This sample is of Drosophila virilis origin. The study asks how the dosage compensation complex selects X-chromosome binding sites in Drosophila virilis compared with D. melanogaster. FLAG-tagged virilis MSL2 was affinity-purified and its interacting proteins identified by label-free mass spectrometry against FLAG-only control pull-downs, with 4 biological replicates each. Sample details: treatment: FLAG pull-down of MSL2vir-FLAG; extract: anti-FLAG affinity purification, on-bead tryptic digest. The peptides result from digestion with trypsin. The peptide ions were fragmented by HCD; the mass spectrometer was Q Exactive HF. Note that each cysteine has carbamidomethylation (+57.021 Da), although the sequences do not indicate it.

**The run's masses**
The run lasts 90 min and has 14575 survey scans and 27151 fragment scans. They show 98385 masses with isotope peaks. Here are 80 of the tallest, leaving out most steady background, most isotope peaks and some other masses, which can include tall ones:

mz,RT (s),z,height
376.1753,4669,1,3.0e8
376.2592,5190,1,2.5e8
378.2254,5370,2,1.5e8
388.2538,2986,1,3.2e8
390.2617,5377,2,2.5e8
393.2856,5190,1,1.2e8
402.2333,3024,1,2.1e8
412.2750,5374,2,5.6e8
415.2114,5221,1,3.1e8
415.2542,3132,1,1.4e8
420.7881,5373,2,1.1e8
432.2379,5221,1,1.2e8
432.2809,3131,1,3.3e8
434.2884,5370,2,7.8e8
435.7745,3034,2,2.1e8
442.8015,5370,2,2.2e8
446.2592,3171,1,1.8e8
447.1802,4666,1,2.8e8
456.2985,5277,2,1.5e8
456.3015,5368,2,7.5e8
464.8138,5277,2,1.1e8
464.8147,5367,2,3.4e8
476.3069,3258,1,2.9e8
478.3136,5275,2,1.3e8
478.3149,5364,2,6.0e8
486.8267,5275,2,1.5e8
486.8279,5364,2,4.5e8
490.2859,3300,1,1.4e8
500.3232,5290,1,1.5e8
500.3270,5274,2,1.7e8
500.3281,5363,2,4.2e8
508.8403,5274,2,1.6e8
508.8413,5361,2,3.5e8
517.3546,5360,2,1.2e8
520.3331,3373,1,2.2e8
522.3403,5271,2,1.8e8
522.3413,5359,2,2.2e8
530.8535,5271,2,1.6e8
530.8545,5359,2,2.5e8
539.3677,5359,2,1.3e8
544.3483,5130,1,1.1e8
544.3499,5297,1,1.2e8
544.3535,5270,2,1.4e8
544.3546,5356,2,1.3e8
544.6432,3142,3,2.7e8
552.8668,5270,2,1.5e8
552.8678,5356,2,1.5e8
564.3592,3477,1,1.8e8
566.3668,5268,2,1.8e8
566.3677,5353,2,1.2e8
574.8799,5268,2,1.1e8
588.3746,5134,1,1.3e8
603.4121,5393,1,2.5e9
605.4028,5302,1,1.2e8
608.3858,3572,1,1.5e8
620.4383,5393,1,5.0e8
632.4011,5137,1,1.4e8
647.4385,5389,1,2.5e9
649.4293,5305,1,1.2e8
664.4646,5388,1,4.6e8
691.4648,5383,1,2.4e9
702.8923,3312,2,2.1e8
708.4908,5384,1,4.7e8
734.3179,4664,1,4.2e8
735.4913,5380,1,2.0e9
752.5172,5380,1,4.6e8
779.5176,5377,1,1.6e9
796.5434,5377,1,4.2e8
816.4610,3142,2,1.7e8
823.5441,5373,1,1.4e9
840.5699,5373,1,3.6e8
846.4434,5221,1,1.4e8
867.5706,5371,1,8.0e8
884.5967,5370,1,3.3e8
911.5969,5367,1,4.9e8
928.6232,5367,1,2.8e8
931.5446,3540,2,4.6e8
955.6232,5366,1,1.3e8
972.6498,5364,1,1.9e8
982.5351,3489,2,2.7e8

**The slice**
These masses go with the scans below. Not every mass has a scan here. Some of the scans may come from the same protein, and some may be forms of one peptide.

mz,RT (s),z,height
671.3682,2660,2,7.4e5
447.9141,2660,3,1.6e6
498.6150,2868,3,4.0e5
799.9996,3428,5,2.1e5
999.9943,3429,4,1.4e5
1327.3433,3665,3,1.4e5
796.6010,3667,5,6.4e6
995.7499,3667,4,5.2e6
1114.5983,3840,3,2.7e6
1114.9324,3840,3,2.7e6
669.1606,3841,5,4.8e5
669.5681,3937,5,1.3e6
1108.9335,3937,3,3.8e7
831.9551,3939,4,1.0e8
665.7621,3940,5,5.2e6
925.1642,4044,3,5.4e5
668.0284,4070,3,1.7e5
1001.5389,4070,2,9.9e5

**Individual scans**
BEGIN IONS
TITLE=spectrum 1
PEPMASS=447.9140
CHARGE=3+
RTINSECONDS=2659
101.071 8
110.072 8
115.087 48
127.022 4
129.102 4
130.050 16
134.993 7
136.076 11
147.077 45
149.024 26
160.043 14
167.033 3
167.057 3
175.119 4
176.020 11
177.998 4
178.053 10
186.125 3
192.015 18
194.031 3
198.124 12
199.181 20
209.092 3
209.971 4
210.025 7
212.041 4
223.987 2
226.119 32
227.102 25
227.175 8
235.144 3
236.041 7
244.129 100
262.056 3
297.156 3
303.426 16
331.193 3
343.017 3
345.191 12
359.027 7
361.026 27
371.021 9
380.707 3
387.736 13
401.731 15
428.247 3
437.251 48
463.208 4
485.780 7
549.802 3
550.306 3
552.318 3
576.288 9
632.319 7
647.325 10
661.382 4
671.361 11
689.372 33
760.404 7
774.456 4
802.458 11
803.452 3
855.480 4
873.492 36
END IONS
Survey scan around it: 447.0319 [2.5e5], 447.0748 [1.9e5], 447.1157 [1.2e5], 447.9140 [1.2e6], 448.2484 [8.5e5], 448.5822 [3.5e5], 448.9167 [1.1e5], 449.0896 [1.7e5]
Candidates:
#1 ILTHSHIAPQPQ (very high)
Protein: Msl-2, isoform A (Dvir\msl-2, B4LSG7)
Peak identities: 101.071 -> immonium Q, 110.072 -> immonium H, 130.050 -> y1-NH3, 147.077 -> y1, 199.181 -> a2, 226.119 -> y2-H2O, 227.102 -> y2-NH3, 227.175 -> b2, 244.129 -> y2, 297.156 -> int(APQ), 345.191 -> b6++, 401.731 -> b7++, 428.247 -> b8-H2O++, 437.251 -> b8++, 463.208 -> int(THSH), 485.780 -> b9++, 549.802 -> b10++, 550.306 -> b10++ M+1, 552.318 -> b5, 661.382 -> a6, 671.361 -> b6-H2O, 689.372 -> b6, 802.458 -> b7, 855.480 -> b8-H2O, 873.492 -> b8

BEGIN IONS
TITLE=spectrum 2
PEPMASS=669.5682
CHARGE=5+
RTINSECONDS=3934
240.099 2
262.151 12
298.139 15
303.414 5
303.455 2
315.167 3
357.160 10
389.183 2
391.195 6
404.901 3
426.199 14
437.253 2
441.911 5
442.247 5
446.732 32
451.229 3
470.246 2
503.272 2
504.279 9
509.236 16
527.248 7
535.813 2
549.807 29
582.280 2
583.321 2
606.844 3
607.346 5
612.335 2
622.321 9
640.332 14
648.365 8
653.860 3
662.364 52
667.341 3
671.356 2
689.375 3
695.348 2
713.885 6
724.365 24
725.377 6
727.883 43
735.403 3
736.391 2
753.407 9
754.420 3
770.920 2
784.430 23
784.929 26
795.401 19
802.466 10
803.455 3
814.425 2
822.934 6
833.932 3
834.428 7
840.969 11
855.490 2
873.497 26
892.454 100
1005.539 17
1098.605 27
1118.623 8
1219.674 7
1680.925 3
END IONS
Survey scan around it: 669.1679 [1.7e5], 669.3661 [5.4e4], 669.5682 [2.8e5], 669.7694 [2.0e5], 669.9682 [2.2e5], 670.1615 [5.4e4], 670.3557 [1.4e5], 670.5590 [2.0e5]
Candidates:
#1 ILTHSHIAPQPQMLIP(+15.99)AEQTLLPAGYIESR at M+3 (high)
Protein: Msl-2, isoform A (Dvir\msl-2, B4LSG7)
Peak identities: 262.151 -> y2, 357.160 -> int(PQM), 389.183 -> int(PAGY), 391.195 -> y3, 437.253 -> b8++, 441.911 -> b12+++, 442.247 -> b12+++ M+1, 446.732 -> y8++, 451.229 -> int(PQPQ), 470.246 -> int(PQML), 503.272 -> y9++, 504.279 -> y4, 549.807 -> b10++, 662.364 -> b12++, 667.341 -> y5, 689.375 -> b6, 724.365 -> y6, 727.883 -> b13++, 784.430 -> b14++, 784.929 -> b14++ M+1, 795.401 -> y7, 802.466 -> b7, 840.969 -> b15++, 855.490 -> b8-H2O, 873.497 -> b8, 892.454 -> y8, 1005.539 -> y9, 1098.605 -> b10, 1118.623 -> y10, 1219.674 -> y11, 1680.925 -> b15

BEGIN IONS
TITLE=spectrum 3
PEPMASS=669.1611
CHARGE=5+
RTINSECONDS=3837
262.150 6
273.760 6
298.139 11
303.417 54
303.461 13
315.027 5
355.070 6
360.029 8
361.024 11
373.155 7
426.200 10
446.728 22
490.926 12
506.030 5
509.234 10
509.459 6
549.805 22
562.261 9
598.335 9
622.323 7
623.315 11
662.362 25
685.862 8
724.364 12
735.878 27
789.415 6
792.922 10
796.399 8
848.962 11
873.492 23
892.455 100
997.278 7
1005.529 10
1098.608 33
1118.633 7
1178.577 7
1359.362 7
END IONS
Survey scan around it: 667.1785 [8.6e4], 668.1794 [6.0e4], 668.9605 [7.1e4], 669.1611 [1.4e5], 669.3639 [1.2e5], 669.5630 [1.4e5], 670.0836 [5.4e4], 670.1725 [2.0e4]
Candidates:
#1 ILTHSHIAPQPQM(+15.99)LIPAEQTLLPAGYIESR at M+1 (high)
Protein: Msl-2, isoform A (Dvir\msl-2, B4LSG7)
Peak identities: 262.150 -> y2, 298.139 -> int(PAE), 373.155 -> int(PQM(+15.99)), 426.200 -> int(PAEQ), 446.728 -> y8++, 490.926 -> b13+++, 549.805 -> b10++, 598.335 -> b11++, 662.362 -> b12++, 724.364 -> y6, 735.878 -> b13++, 848.962 -> b15++, 873.492 -> b8, 892.455 -> y8, 1005.529 -> y9, 1098.608 -> b10, 1118.633 -> y10

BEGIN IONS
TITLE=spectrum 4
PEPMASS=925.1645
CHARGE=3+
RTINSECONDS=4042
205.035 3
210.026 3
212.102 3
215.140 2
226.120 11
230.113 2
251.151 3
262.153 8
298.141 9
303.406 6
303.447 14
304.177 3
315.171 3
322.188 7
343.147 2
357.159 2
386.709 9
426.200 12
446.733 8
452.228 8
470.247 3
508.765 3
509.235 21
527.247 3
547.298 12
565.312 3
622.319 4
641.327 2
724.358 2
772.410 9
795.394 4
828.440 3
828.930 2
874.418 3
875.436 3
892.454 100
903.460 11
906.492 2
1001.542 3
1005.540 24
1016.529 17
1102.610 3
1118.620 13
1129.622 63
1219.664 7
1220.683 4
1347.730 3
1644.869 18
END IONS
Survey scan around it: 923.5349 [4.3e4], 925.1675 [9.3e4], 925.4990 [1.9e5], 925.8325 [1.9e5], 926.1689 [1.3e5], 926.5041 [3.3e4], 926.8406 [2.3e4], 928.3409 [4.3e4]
Candidates:
#1 HIAPQPQMLIPAEQTLLPAGYIESR (very high)
Protein: Msl-2, isoform A (Dvir\msl-2, B4LSG7)
Peak identities: 212.102 -> int(QT-H2O), 215.140 -> int(TL), 226.120 -> int(PQ), 230.113 -> int(QT), 251.151 -> b2, 262.153 -> y2, 298.141 -> int(PAE), 304.177 -> b3-H2O, 322.188 -> b3, 357.159 -> int(PQM), 386.709 -> b7++, 426.200 -> int(PAEQ), 446.733 -> y8++, 452.228 -> b8++, 470.247 -> int(PQML), 508.765 -> b9++, 527.247 -> int(PAEQT), 547.298 -> b5, 565.312 -> b10++, 724.358 -> y6, 772.410 -> b7, 795.394 -> y7, 828.440 -> b15++, 875.436 -> y8-NH3, 892.454 -> y8, 903.460 -> b8, 1001.542 -> y18++, 1005.540 -> y9, 1016.529 -> b9, 1118.620 -> y10, 1129.622 -> b10, 1219.664 -> y11, 1347.730 -> y12, 1644.869 -> y15

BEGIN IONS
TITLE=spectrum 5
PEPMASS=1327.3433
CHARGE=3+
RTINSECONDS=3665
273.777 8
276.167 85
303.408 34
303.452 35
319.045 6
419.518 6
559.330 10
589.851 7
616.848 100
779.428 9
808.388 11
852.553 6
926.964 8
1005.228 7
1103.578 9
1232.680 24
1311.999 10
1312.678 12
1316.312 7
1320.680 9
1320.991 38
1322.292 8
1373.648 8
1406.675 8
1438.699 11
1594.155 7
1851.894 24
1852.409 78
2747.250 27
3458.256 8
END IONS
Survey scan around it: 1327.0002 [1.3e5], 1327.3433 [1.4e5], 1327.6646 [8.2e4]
Candidates:
#1 RRHAQLLLEDVPEEQLQQQMESSEPVVTSQTDTR at M+2 (low)
Protein: Msl-2, isoform A (Dvir\msl-2, B4LSG7), if the peptide is right
Peak identities: 276.167 -> y2, 559.330 -> b9++, 616.848 -> b10++, 779.428 -> b13++, 808.388 -> y7, 1103.578 -> y10, 1232.680 -> b10, 1320.680 -> precursor-H2O+++, 1320.991 -> precursor-NH3+++, 1373.648 -> y24++, 1406.675 -> y13, 1851.894 -> b32++, 1852.409 -> b32++ M+1

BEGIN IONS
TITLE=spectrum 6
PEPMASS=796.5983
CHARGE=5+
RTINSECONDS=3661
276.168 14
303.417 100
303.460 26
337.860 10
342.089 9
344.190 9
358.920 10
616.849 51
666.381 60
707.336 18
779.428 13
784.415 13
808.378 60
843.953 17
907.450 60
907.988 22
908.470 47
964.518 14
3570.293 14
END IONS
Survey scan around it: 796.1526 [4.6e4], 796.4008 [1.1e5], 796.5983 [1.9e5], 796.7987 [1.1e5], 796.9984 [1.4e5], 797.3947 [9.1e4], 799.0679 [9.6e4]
Candidates:
#1 RRHAQLLLEDVPEEQLQQQMESSEPVVTSQTDTR at M+1 (moderate)
Protein: Msl-2, isoform A (Dvir\msl-2, B4LSG7), if the peptide is right
Peak identities: 276.168 -> y2, 616.849 -> b10++, 666.381 -> b11++, 707.336 -> y6, 779.428 -> b13++, 808.378 -> y7, 843.953 -> b14++, 907.450 -> y8, 907.988 -> b15++, 964.518 -> b16++

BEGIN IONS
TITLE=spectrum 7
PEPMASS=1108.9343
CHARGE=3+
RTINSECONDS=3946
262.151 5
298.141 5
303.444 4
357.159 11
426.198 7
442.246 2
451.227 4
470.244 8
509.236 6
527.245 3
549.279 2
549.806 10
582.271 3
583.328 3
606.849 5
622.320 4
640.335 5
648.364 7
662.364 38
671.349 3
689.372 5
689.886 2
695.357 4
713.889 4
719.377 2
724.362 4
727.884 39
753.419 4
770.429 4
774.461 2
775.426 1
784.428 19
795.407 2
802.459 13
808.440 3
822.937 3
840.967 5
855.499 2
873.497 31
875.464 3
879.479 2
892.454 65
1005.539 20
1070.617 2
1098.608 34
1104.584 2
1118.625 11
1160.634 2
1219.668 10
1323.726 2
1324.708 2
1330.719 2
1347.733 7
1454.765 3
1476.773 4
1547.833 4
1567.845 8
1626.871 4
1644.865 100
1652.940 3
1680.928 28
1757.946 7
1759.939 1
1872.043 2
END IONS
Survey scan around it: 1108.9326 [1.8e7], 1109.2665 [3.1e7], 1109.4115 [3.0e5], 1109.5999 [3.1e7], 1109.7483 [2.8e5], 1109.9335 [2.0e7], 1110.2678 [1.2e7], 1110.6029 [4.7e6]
Against scan 4, the neutral mass is about 551.31 Da heavier. Recurring here: that scan's y6, y7, y8, y9, y10, y11, y12 and y15. Moved by the same mass, divided by the ion's charge: that scan's b2 to 802.459 (b7 here), b3 to 873.497 (b8 here), b5 to 1098.608 (b10 here), b7 to 1323.726 (b12 here), b7++ to 662.364 (b12++ here).
Candidates:
#1 ILTHSHIAPQPQMLIPAEQTLLPAGYIESR (very high)
Protein: Msl-2, isoform A (Dvir\msl-2, B4LSG7)
Peak identities: 262.151 -> y2, 298.141 -> int(PAE), 357.159 -> int(PQM), 426.198 -> int(PAEQ), 470.244 -> int(PQML), 527.245 -> int(PAEQT), 549.806 -> b10++, 582.271 -> int(PQPQM), 583.328 -> int(PQMLI), 640.335 -> int(PAEQTL), 662.364 -> b12++, 689.372 -> b6, 695.357 -> int(PQPQML), 719.377 -> b13-NH3++, 724.362 -> y6, 727.884 -> b13++, 774.461 -> a7, 775.426 -> b14-H2O++, 784.428 -> b14++, 795.407 -> y7, 802.459 -> b7, 822.937 -> y15++, 840.967 -> b15++, 873.497 -> b8, 879.479 -> y16++, 892.454 -> y8, 1005.539 -> y9, 1070.617 -> a10, 1098.608 -> b10, 1118.625 -> y10, 1160.634 -> b21++, 1219.668 -> y11, 1323.726 -> b12, 1347.733 -> y12, 1454.765 -> b13, 1476.773 -> y13, 1567.845 -> b14, 1644.865 -> y15, 1652.940 -> a15, 1680.928 -> b15, 1757.946 -> y16

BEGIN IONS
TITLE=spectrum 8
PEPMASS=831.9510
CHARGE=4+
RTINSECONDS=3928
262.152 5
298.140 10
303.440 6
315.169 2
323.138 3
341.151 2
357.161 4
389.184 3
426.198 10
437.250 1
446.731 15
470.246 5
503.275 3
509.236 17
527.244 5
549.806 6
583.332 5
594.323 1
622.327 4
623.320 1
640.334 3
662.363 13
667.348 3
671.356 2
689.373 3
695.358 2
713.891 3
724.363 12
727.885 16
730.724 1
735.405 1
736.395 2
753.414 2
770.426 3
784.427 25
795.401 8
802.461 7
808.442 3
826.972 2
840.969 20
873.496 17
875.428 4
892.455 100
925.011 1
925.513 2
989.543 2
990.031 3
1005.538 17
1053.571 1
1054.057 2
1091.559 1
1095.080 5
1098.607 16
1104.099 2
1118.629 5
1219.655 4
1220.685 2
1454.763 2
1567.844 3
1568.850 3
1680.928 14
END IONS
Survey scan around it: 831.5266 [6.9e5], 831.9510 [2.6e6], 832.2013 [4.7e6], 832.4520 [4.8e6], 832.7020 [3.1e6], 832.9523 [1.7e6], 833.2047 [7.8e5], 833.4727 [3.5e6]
The same neutral mass as scan 7, in a different charge state and at about the same time. Recurring here: scan 7's b15, b15++, y2, y6, y7, y8, y9 and y10.
Candidates:
#1 ILTHSHIAPQPQMLIPAEQTLLPAGYIESR (very high)
Protein: Msl-2, isoform A (Dvir\msl-2, B4LSG7)
Peak identities: 262.152 -> y2, 298.140 -> int(PAE), 357.161 -> int(PQM), 389.184 -> int(PAGY), 426.198 -> int(PAEQ), 437.250 -> b8++, 446.731 -> y8++, 470.246 -> int(PQML), 503.275 -> y9++, 527.244 -> int(PAEQT), 549.806 -> b10++, 583.332 -> int(PQMLI), 640.334 -> int(PAEQTL), 662.363 -> b12++, 667.348 -> y5, 689.373 -> b6, 695.358 -> int(PQPQML), 724.363 -> y6, 727.885 -> b13++, 736.395 -> b20+++, 784.427 -> b14++, 795.401 -> y7, 802.461 -> b7, 840.969 -> b15++, 873.496 -> b8, 875.428 -> y8-NH3, 892.455 -> y8, 925.011 -> b17++, 925.513 -> b17++ M+1, 989.543 -> b18++, 1005.538 -> y9, 1053.571 -> b19++, 1095.080 -> b20-H2O++, 1098.607 -> b10, 1104.099 -> b20++, 1118.629 -> y10, 1454.763 -> b13, 1567.844 -> b14, 1568.850 -> b14 M+1, 1680.928 -> b15

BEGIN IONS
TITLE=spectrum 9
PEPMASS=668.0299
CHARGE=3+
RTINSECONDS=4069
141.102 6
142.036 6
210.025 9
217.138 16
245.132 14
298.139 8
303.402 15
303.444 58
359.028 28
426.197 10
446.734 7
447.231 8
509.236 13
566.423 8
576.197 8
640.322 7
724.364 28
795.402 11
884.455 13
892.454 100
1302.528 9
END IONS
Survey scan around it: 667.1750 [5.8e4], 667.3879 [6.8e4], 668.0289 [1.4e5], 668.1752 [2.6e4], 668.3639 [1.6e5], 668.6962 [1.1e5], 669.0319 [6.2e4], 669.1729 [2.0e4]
Compared with scan 4, this peptide measures about 771.40 Da lighter. Shared peaks include scan 4's y6, y7, y8 and y8++. Moved by the same mass: scan 4's b9 to 245.132 (b2 here).
Candidates:
#1 MLIPAEQTLLPAGYIESR (high)
Protein: Msl-2, isoform A (Dvir\msl-2, B4LSG7)
Peak identities: 217.138 -> a2, 245.132 -> b2, 298.139 -> int(PAE), 426.197 -> int(PAEQ), 446.734 -> y8++, 724.364 -> y6, 795.402 -> y7, 884.455 -> b8, 892.454 -> y8

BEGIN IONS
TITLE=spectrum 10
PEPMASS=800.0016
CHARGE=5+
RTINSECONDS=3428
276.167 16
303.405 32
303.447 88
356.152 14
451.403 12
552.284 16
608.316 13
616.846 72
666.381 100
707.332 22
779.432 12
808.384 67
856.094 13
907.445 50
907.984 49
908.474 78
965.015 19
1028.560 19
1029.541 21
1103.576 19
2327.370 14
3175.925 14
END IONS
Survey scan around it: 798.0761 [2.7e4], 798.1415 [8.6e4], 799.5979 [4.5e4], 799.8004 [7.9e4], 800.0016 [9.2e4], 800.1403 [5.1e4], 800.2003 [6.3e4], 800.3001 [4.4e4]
Candidates:
#1 RRHAQLLLEDVPEEQLQQQM(+15.99)ESSEPVVTSQTDTR at M+2 (high)
Protein: Msl-2, isoform A (Dvir\msl-2, B4LSG7)
Peak identities: 276.167 -> y2, 552.284 -> y10++, 616.846 -> b10++, 666.381 -> b11++, 707.332 -> y6, 779.432 -> b13++, 808.384 -> y7, 907.445 -> y8, 907.984 -> b15++, 1028.560 -> b17++, 1103.576 -> y10

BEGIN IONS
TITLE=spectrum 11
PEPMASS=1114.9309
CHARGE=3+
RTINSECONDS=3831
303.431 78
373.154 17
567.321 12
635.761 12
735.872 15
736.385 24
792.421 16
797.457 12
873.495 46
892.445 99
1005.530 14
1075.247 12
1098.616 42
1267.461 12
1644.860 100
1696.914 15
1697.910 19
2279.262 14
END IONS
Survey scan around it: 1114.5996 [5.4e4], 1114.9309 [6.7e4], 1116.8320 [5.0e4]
Candidates:
#1 ILTHSHIAPQPQM(+15.99)LIPAEQTLLPAGYIESR at M+2 (low)
Protein: Msl-2, isoform A (Dvir\msl-2, B4LSG7), if the peptide is right
Peak identities: 373.154 -> int(PQM(+15.99)), 735.872 -> b13++, 792.421 -> b14++, 873.495 -> b8, 892.445 -> y8, 1005.530 -> y9, 1098.616 -> b10, 1644.860 -> y15, 1696.914 -> b15, 1697.910 -> b15 M+1

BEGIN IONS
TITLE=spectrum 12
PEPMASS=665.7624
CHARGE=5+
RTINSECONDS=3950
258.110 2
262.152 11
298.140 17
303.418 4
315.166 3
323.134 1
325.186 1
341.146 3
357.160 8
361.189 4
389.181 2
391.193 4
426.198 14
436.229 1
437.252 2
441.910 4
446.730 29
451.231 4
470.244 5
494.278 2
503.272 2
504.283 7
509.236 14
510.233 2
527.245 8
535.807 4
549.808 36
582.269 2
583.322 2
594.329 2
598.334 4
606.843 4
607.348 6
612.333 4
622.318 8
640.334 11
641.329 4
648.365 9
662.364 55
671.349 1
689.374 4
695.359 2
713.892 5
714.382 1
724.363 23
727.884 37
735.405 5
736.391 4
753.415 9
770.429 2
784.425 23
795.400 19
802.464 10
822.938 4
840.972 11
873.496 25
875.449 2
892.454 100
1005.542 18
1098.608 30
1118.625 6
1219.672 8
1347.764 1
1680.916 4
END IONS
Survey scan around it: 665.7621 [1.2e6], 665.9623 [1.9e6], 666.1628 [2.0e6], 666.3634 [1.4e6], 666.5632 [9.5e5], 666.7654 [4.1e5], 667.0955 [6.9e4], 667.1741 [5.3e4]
The same neutral mass as scan 8, at another charge and at about the same time. The peaks in common include scan 8's y2, y6, y7, y8, y8++, y9, y9++ and y10.
Candidates:
#1 ILTHSHIAPQPQMLIPAEQTLLPAGYIESR (very high)
Protein: Msl-2, isoform A (Dvir\msl-2, B4LSG7)
Peak identities: 258.110 -> int(EQ), 262.152 -> y2, 298.140 -> int(PAE), 357.160 -> int(PQM), 389.181 -> int(PAGY), 391.193 -> y3, 426.198 -> int(PAEQ), 437.252 -> b8++, 441.910 -> b12+++, 446.730 -> y8++, 451.231 -> int(PQPQ), 470.244 -> int(PQML), 503.272 -> y9++, 504.283 -> y4, 527.245 -> int(PAEQT), 549.808 -> b10++, 582.269 -> int(PQPQM), 598.334 -> b11++, 640.334 -> int(PAEQTL), 662.364 -> b12++, 689.374 -> b6, 695.359 -> int(PQPQML), 724.363 -> y6, 727.884 -> b13++, 736.391 -> b20+++, 784.425 -> b14++, 795.400 -> y7, 802.464 -> b7, 822.938 -> y15++, 840.972 -> b15++, 873.496 -> b8, 892.454 -> y8, 1005.542 -> y9, 1098.608 -> b10, 1118.625 -> y10, 1219.672 -> y11, 1680.916 -> b15

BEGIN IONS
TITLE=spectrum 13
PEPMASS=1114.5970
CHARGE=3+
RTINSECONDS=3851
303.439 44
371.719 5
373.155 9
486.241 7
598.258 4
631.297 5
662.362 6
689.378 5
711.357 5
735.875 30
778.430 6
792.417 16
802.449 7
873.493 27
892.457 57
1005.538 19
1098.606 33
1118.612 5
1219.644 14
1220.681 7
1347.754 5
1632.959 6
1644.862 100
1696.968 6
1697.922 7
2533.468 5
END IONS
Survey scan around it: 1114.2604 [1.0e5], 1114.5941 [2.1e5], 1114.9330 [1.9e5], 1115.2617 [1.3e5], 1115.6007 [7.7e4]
Candidates:
#1 ILTHSHIAPQPQM(+15.99)LIPAEQTLLPAGYIESR at M+1 (high)
Protein: Msl-2, isoform A (Dvir\msl-2, B4LSG7)
Peak identities: 373.155 -> int(PQM(+15.99)), 486.241 -> int(PQM(+15.99)L), 662.362 -> b12++, 689.378 -> b6, 735.875 -> b13++, 792.417 -> b14++, 802.449 -> b7, 873.493 -> b8, 892.457 -> y8, 1005.538 -> y9, 1098.606 -> b10, 1118.612 -> y10, 1219.644 -> y11, 1644.862 -> y15

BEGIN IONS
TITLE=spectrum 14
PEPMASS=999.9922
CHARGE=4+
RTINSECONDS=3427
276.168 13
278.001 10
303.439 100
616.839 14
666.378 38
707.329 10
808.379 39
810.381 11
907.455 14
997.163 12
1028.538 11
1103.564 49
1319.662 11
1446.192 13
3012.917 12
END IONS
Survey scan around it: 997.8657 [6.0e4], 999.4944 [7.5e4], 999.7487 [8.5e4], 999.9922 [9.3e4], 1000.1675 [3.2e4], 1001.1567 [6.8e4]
Candidates:
#1 RRHAQLLLEDVPEEQLQQQM(+15.99)ESSEPVVTSQTDTR at M+3 (low)
#2 RRHAQLLLEDVPEEQLQQQ(+0.98)M(+15.99)ESSEPVVTSQTDTR at M+2 (very low)
#3 RRHAQLLLEDVPEEQLQQ(+0.98)QM(+15.99)ESSEPVVTSQTDTR at M+2 (very low)
Protein: Msl-2, isoform A (Dvir\msl-2, B4LSG7), if the peptide is right
Peak identities, assuming the first: 276.168 -> y2, 616.839 -> b10++, 666.378 -> b11++, 707.329 -> y6, 808.379 -> y7, 907.455 -> y8, 1028.538 -> b17++, 1103.564 -> y10, 1319.662 -> y12, 1446.192 -> b24++

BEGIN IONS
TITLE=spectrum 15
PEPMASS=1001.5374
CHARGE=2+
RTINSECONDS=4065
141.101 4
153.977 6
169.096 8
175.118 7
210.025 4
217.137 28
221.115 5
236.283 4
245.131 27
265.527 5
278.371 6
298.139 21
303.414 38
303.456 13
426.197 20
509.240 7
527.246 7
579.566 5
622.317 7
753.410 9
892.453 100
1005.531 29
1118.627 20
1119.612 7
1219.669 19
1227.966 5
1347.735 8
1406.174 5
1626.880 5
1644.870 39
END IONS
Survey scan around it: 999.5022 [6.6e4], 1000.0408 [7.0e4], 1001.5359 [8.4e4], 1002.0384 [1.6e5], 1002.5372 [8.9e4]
Against scan 4, the neutral mass is about 771.41 Da lighter. Recurring here: that scan's y8, y9, y10, y11, y12 and y15.
Candidates:
#1 MLIPAEQTLLPAGYIESR (high)
Protein: Msl-2, isoform A (Dvir\msl-2, B4LSG7)
Peak identities: 141.101 -> int(PA-CO), 169.096 -> int(PA), 175.118 -> y1, 217.137 -> a2, 245.131 -> b2, 298.139 -> int(PAE), 426.197 -> int(PAEQ), 527.246 -> int(PAEQT), 892.453 -> y8, 1005.531 -> y9, 1118.627 -> y10, 1219.669 -> y11, 1347.735 -> y12, 1626.880 -> y15-H2O, 1644.870 -> y15

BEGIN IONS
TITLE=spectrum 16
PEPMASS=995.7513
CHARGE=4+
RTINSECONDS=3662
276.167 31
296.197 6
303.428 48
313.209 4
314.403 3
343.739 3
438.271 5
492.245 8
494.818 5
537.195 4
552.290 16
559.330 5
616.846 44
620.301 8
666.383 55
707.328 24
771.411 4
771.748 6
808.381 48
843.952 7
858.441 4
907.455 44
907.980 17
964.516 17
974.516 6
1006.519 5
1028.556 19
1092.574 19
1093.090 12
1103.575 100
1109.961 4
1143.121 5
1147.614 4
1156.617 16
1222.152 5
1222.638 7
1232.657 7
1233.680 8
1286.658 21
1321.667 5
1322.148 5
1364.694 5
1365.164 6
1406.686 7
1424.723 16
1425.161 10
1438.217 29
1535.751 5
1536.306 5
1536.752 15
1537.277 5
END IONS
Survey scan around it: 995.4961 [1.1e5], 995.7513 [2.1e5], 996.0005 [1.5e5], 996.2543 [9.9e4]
Candidates:
#1 RRHAQLLLEDVPEEQLQQQMESSEPVVTSQTDTR at M+2 (very high)
Protein: Msl-2, isoform A (Dvir\msl-2, B4LSG7)
Peak identities: 276.167 -> y2, 296.197 -> int(PVV), 313.209 -> b2, 438.271 -> b7++, 492.245 -> y4, 494.818 -> b8++, 552.290 -> y10++, 559.330 -> b9++, 616.846 -> b10++, 620.301 -> y5, 666.383 -> b11++, 707.328 -> y6, 771.411 -> b19+++, 771.748 -> b19+++ M+1, 808.381 -> y7, 843.952 -> b14++, 907.455 -> y8, 907.980 -> b15++, 964.516 -> b16++, 1006.519 -> y9, 1028.556 -> b17++, 1092.574 -> b18++, 1103.575 -> y10, 1147.614 -> b19-H2O++, 1156.617 -> b19++, 1222.152 -> b20++, 1286.658 -> b21++, 1321.667 -> b22-NH3++, 1364.694 -> b23-H2O++, 1365.164 -> b23-NH3++, 1406.686 -> y13, 1438.217 -> b24++

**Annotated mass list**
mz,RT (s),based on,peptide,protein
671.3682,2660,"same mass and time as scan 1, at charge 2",ILTHSHIAPQPQ,Dvir\msl-2
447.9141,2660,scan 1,ILTHSHIAPQPQ,Dvir\msl-2
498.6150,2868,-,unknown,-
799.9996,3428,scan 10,RRHAQLLLEDVPEEQLQQQM(+15.99)ESSEPVVTSQTDTR at M+2,Dvir\msl-2
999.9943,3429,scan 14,RRHAQLLLEDVPEEQLQQQM(+15.99)ESSEPVVTSQTDTR at M+3 (uncertain),"Dvir\msl-2, if the peptide is right"
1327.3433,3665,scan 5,RRHAQLLLEDVPEEQLQQQMESSEPVVTSQTDTR at M+2 (only a guess),"Dvir\msl-2, if the peptide is right"
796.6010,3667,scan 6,RRHAQLLLEDVPEEQLQQQMESSEPVVTSQTDTR at M+1 (uncertain),"Dvir\msl-2, if the peptide is right"
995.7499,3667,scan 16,RRHAQLLLEDVPEEQLQQQMESSEPVVTSQTDTR at M+2,Dvir\msl-2
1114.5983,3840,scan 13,ILTHSHIAPQPQM(+15.99)LIPAEQTLLPAGYIESR at M+1,Dvir\msl-2
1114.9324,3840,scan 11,ILTHSHIAPQPQM(+15.99)LIPAEQTLLPAGYIESR at M+2 (uncertain),"Dvir\msl-2, if the peptide is right"
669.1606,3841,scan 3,ILTHSHIAPQPQM(+15.99)LIPAEQTLLPAGYIESR at M+1,Dvir\msl-2
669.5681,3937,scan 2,ILTHSHIAPQPQMLIP(+15.99)AEQTLLPAGYIESR at M+3,Dvir\msl-2
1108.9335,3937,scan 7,ILTHSHIAPQPQMLIPAEQTLLPAGYIESR,Dvir\msl-2
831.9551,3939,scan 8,ILTHSHIAPQPQMLIPAEQTLLPAGYIESR,Dvir\msl-2
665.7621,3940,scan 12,ILTHSHIAPQPQMLIPAEQTLLPAGYIESR,Dvir\msl-2
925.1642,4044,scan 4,HIAPQPQMLIPAEQTLLPAGYIESR,Dvir\msl-2
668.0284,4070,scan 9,MLIPAEQTLLPAGYIESR,Dvir\msl-2
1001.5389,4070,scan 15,MLIPAEQTLLPAGYIESR,Dvir\msl-2

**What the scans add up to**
- Scans 1, 2, 3, 4, 7, 8, 9, 10, 12, 13, 15 and 16: 5 peptides of Msl-2, isoform A (Dvir\msl-2, B4LSG7). These scans cover residues 235-264 and 333-366 of its 812 residues. Scans 5, 6, 11 and 14 may belong here too.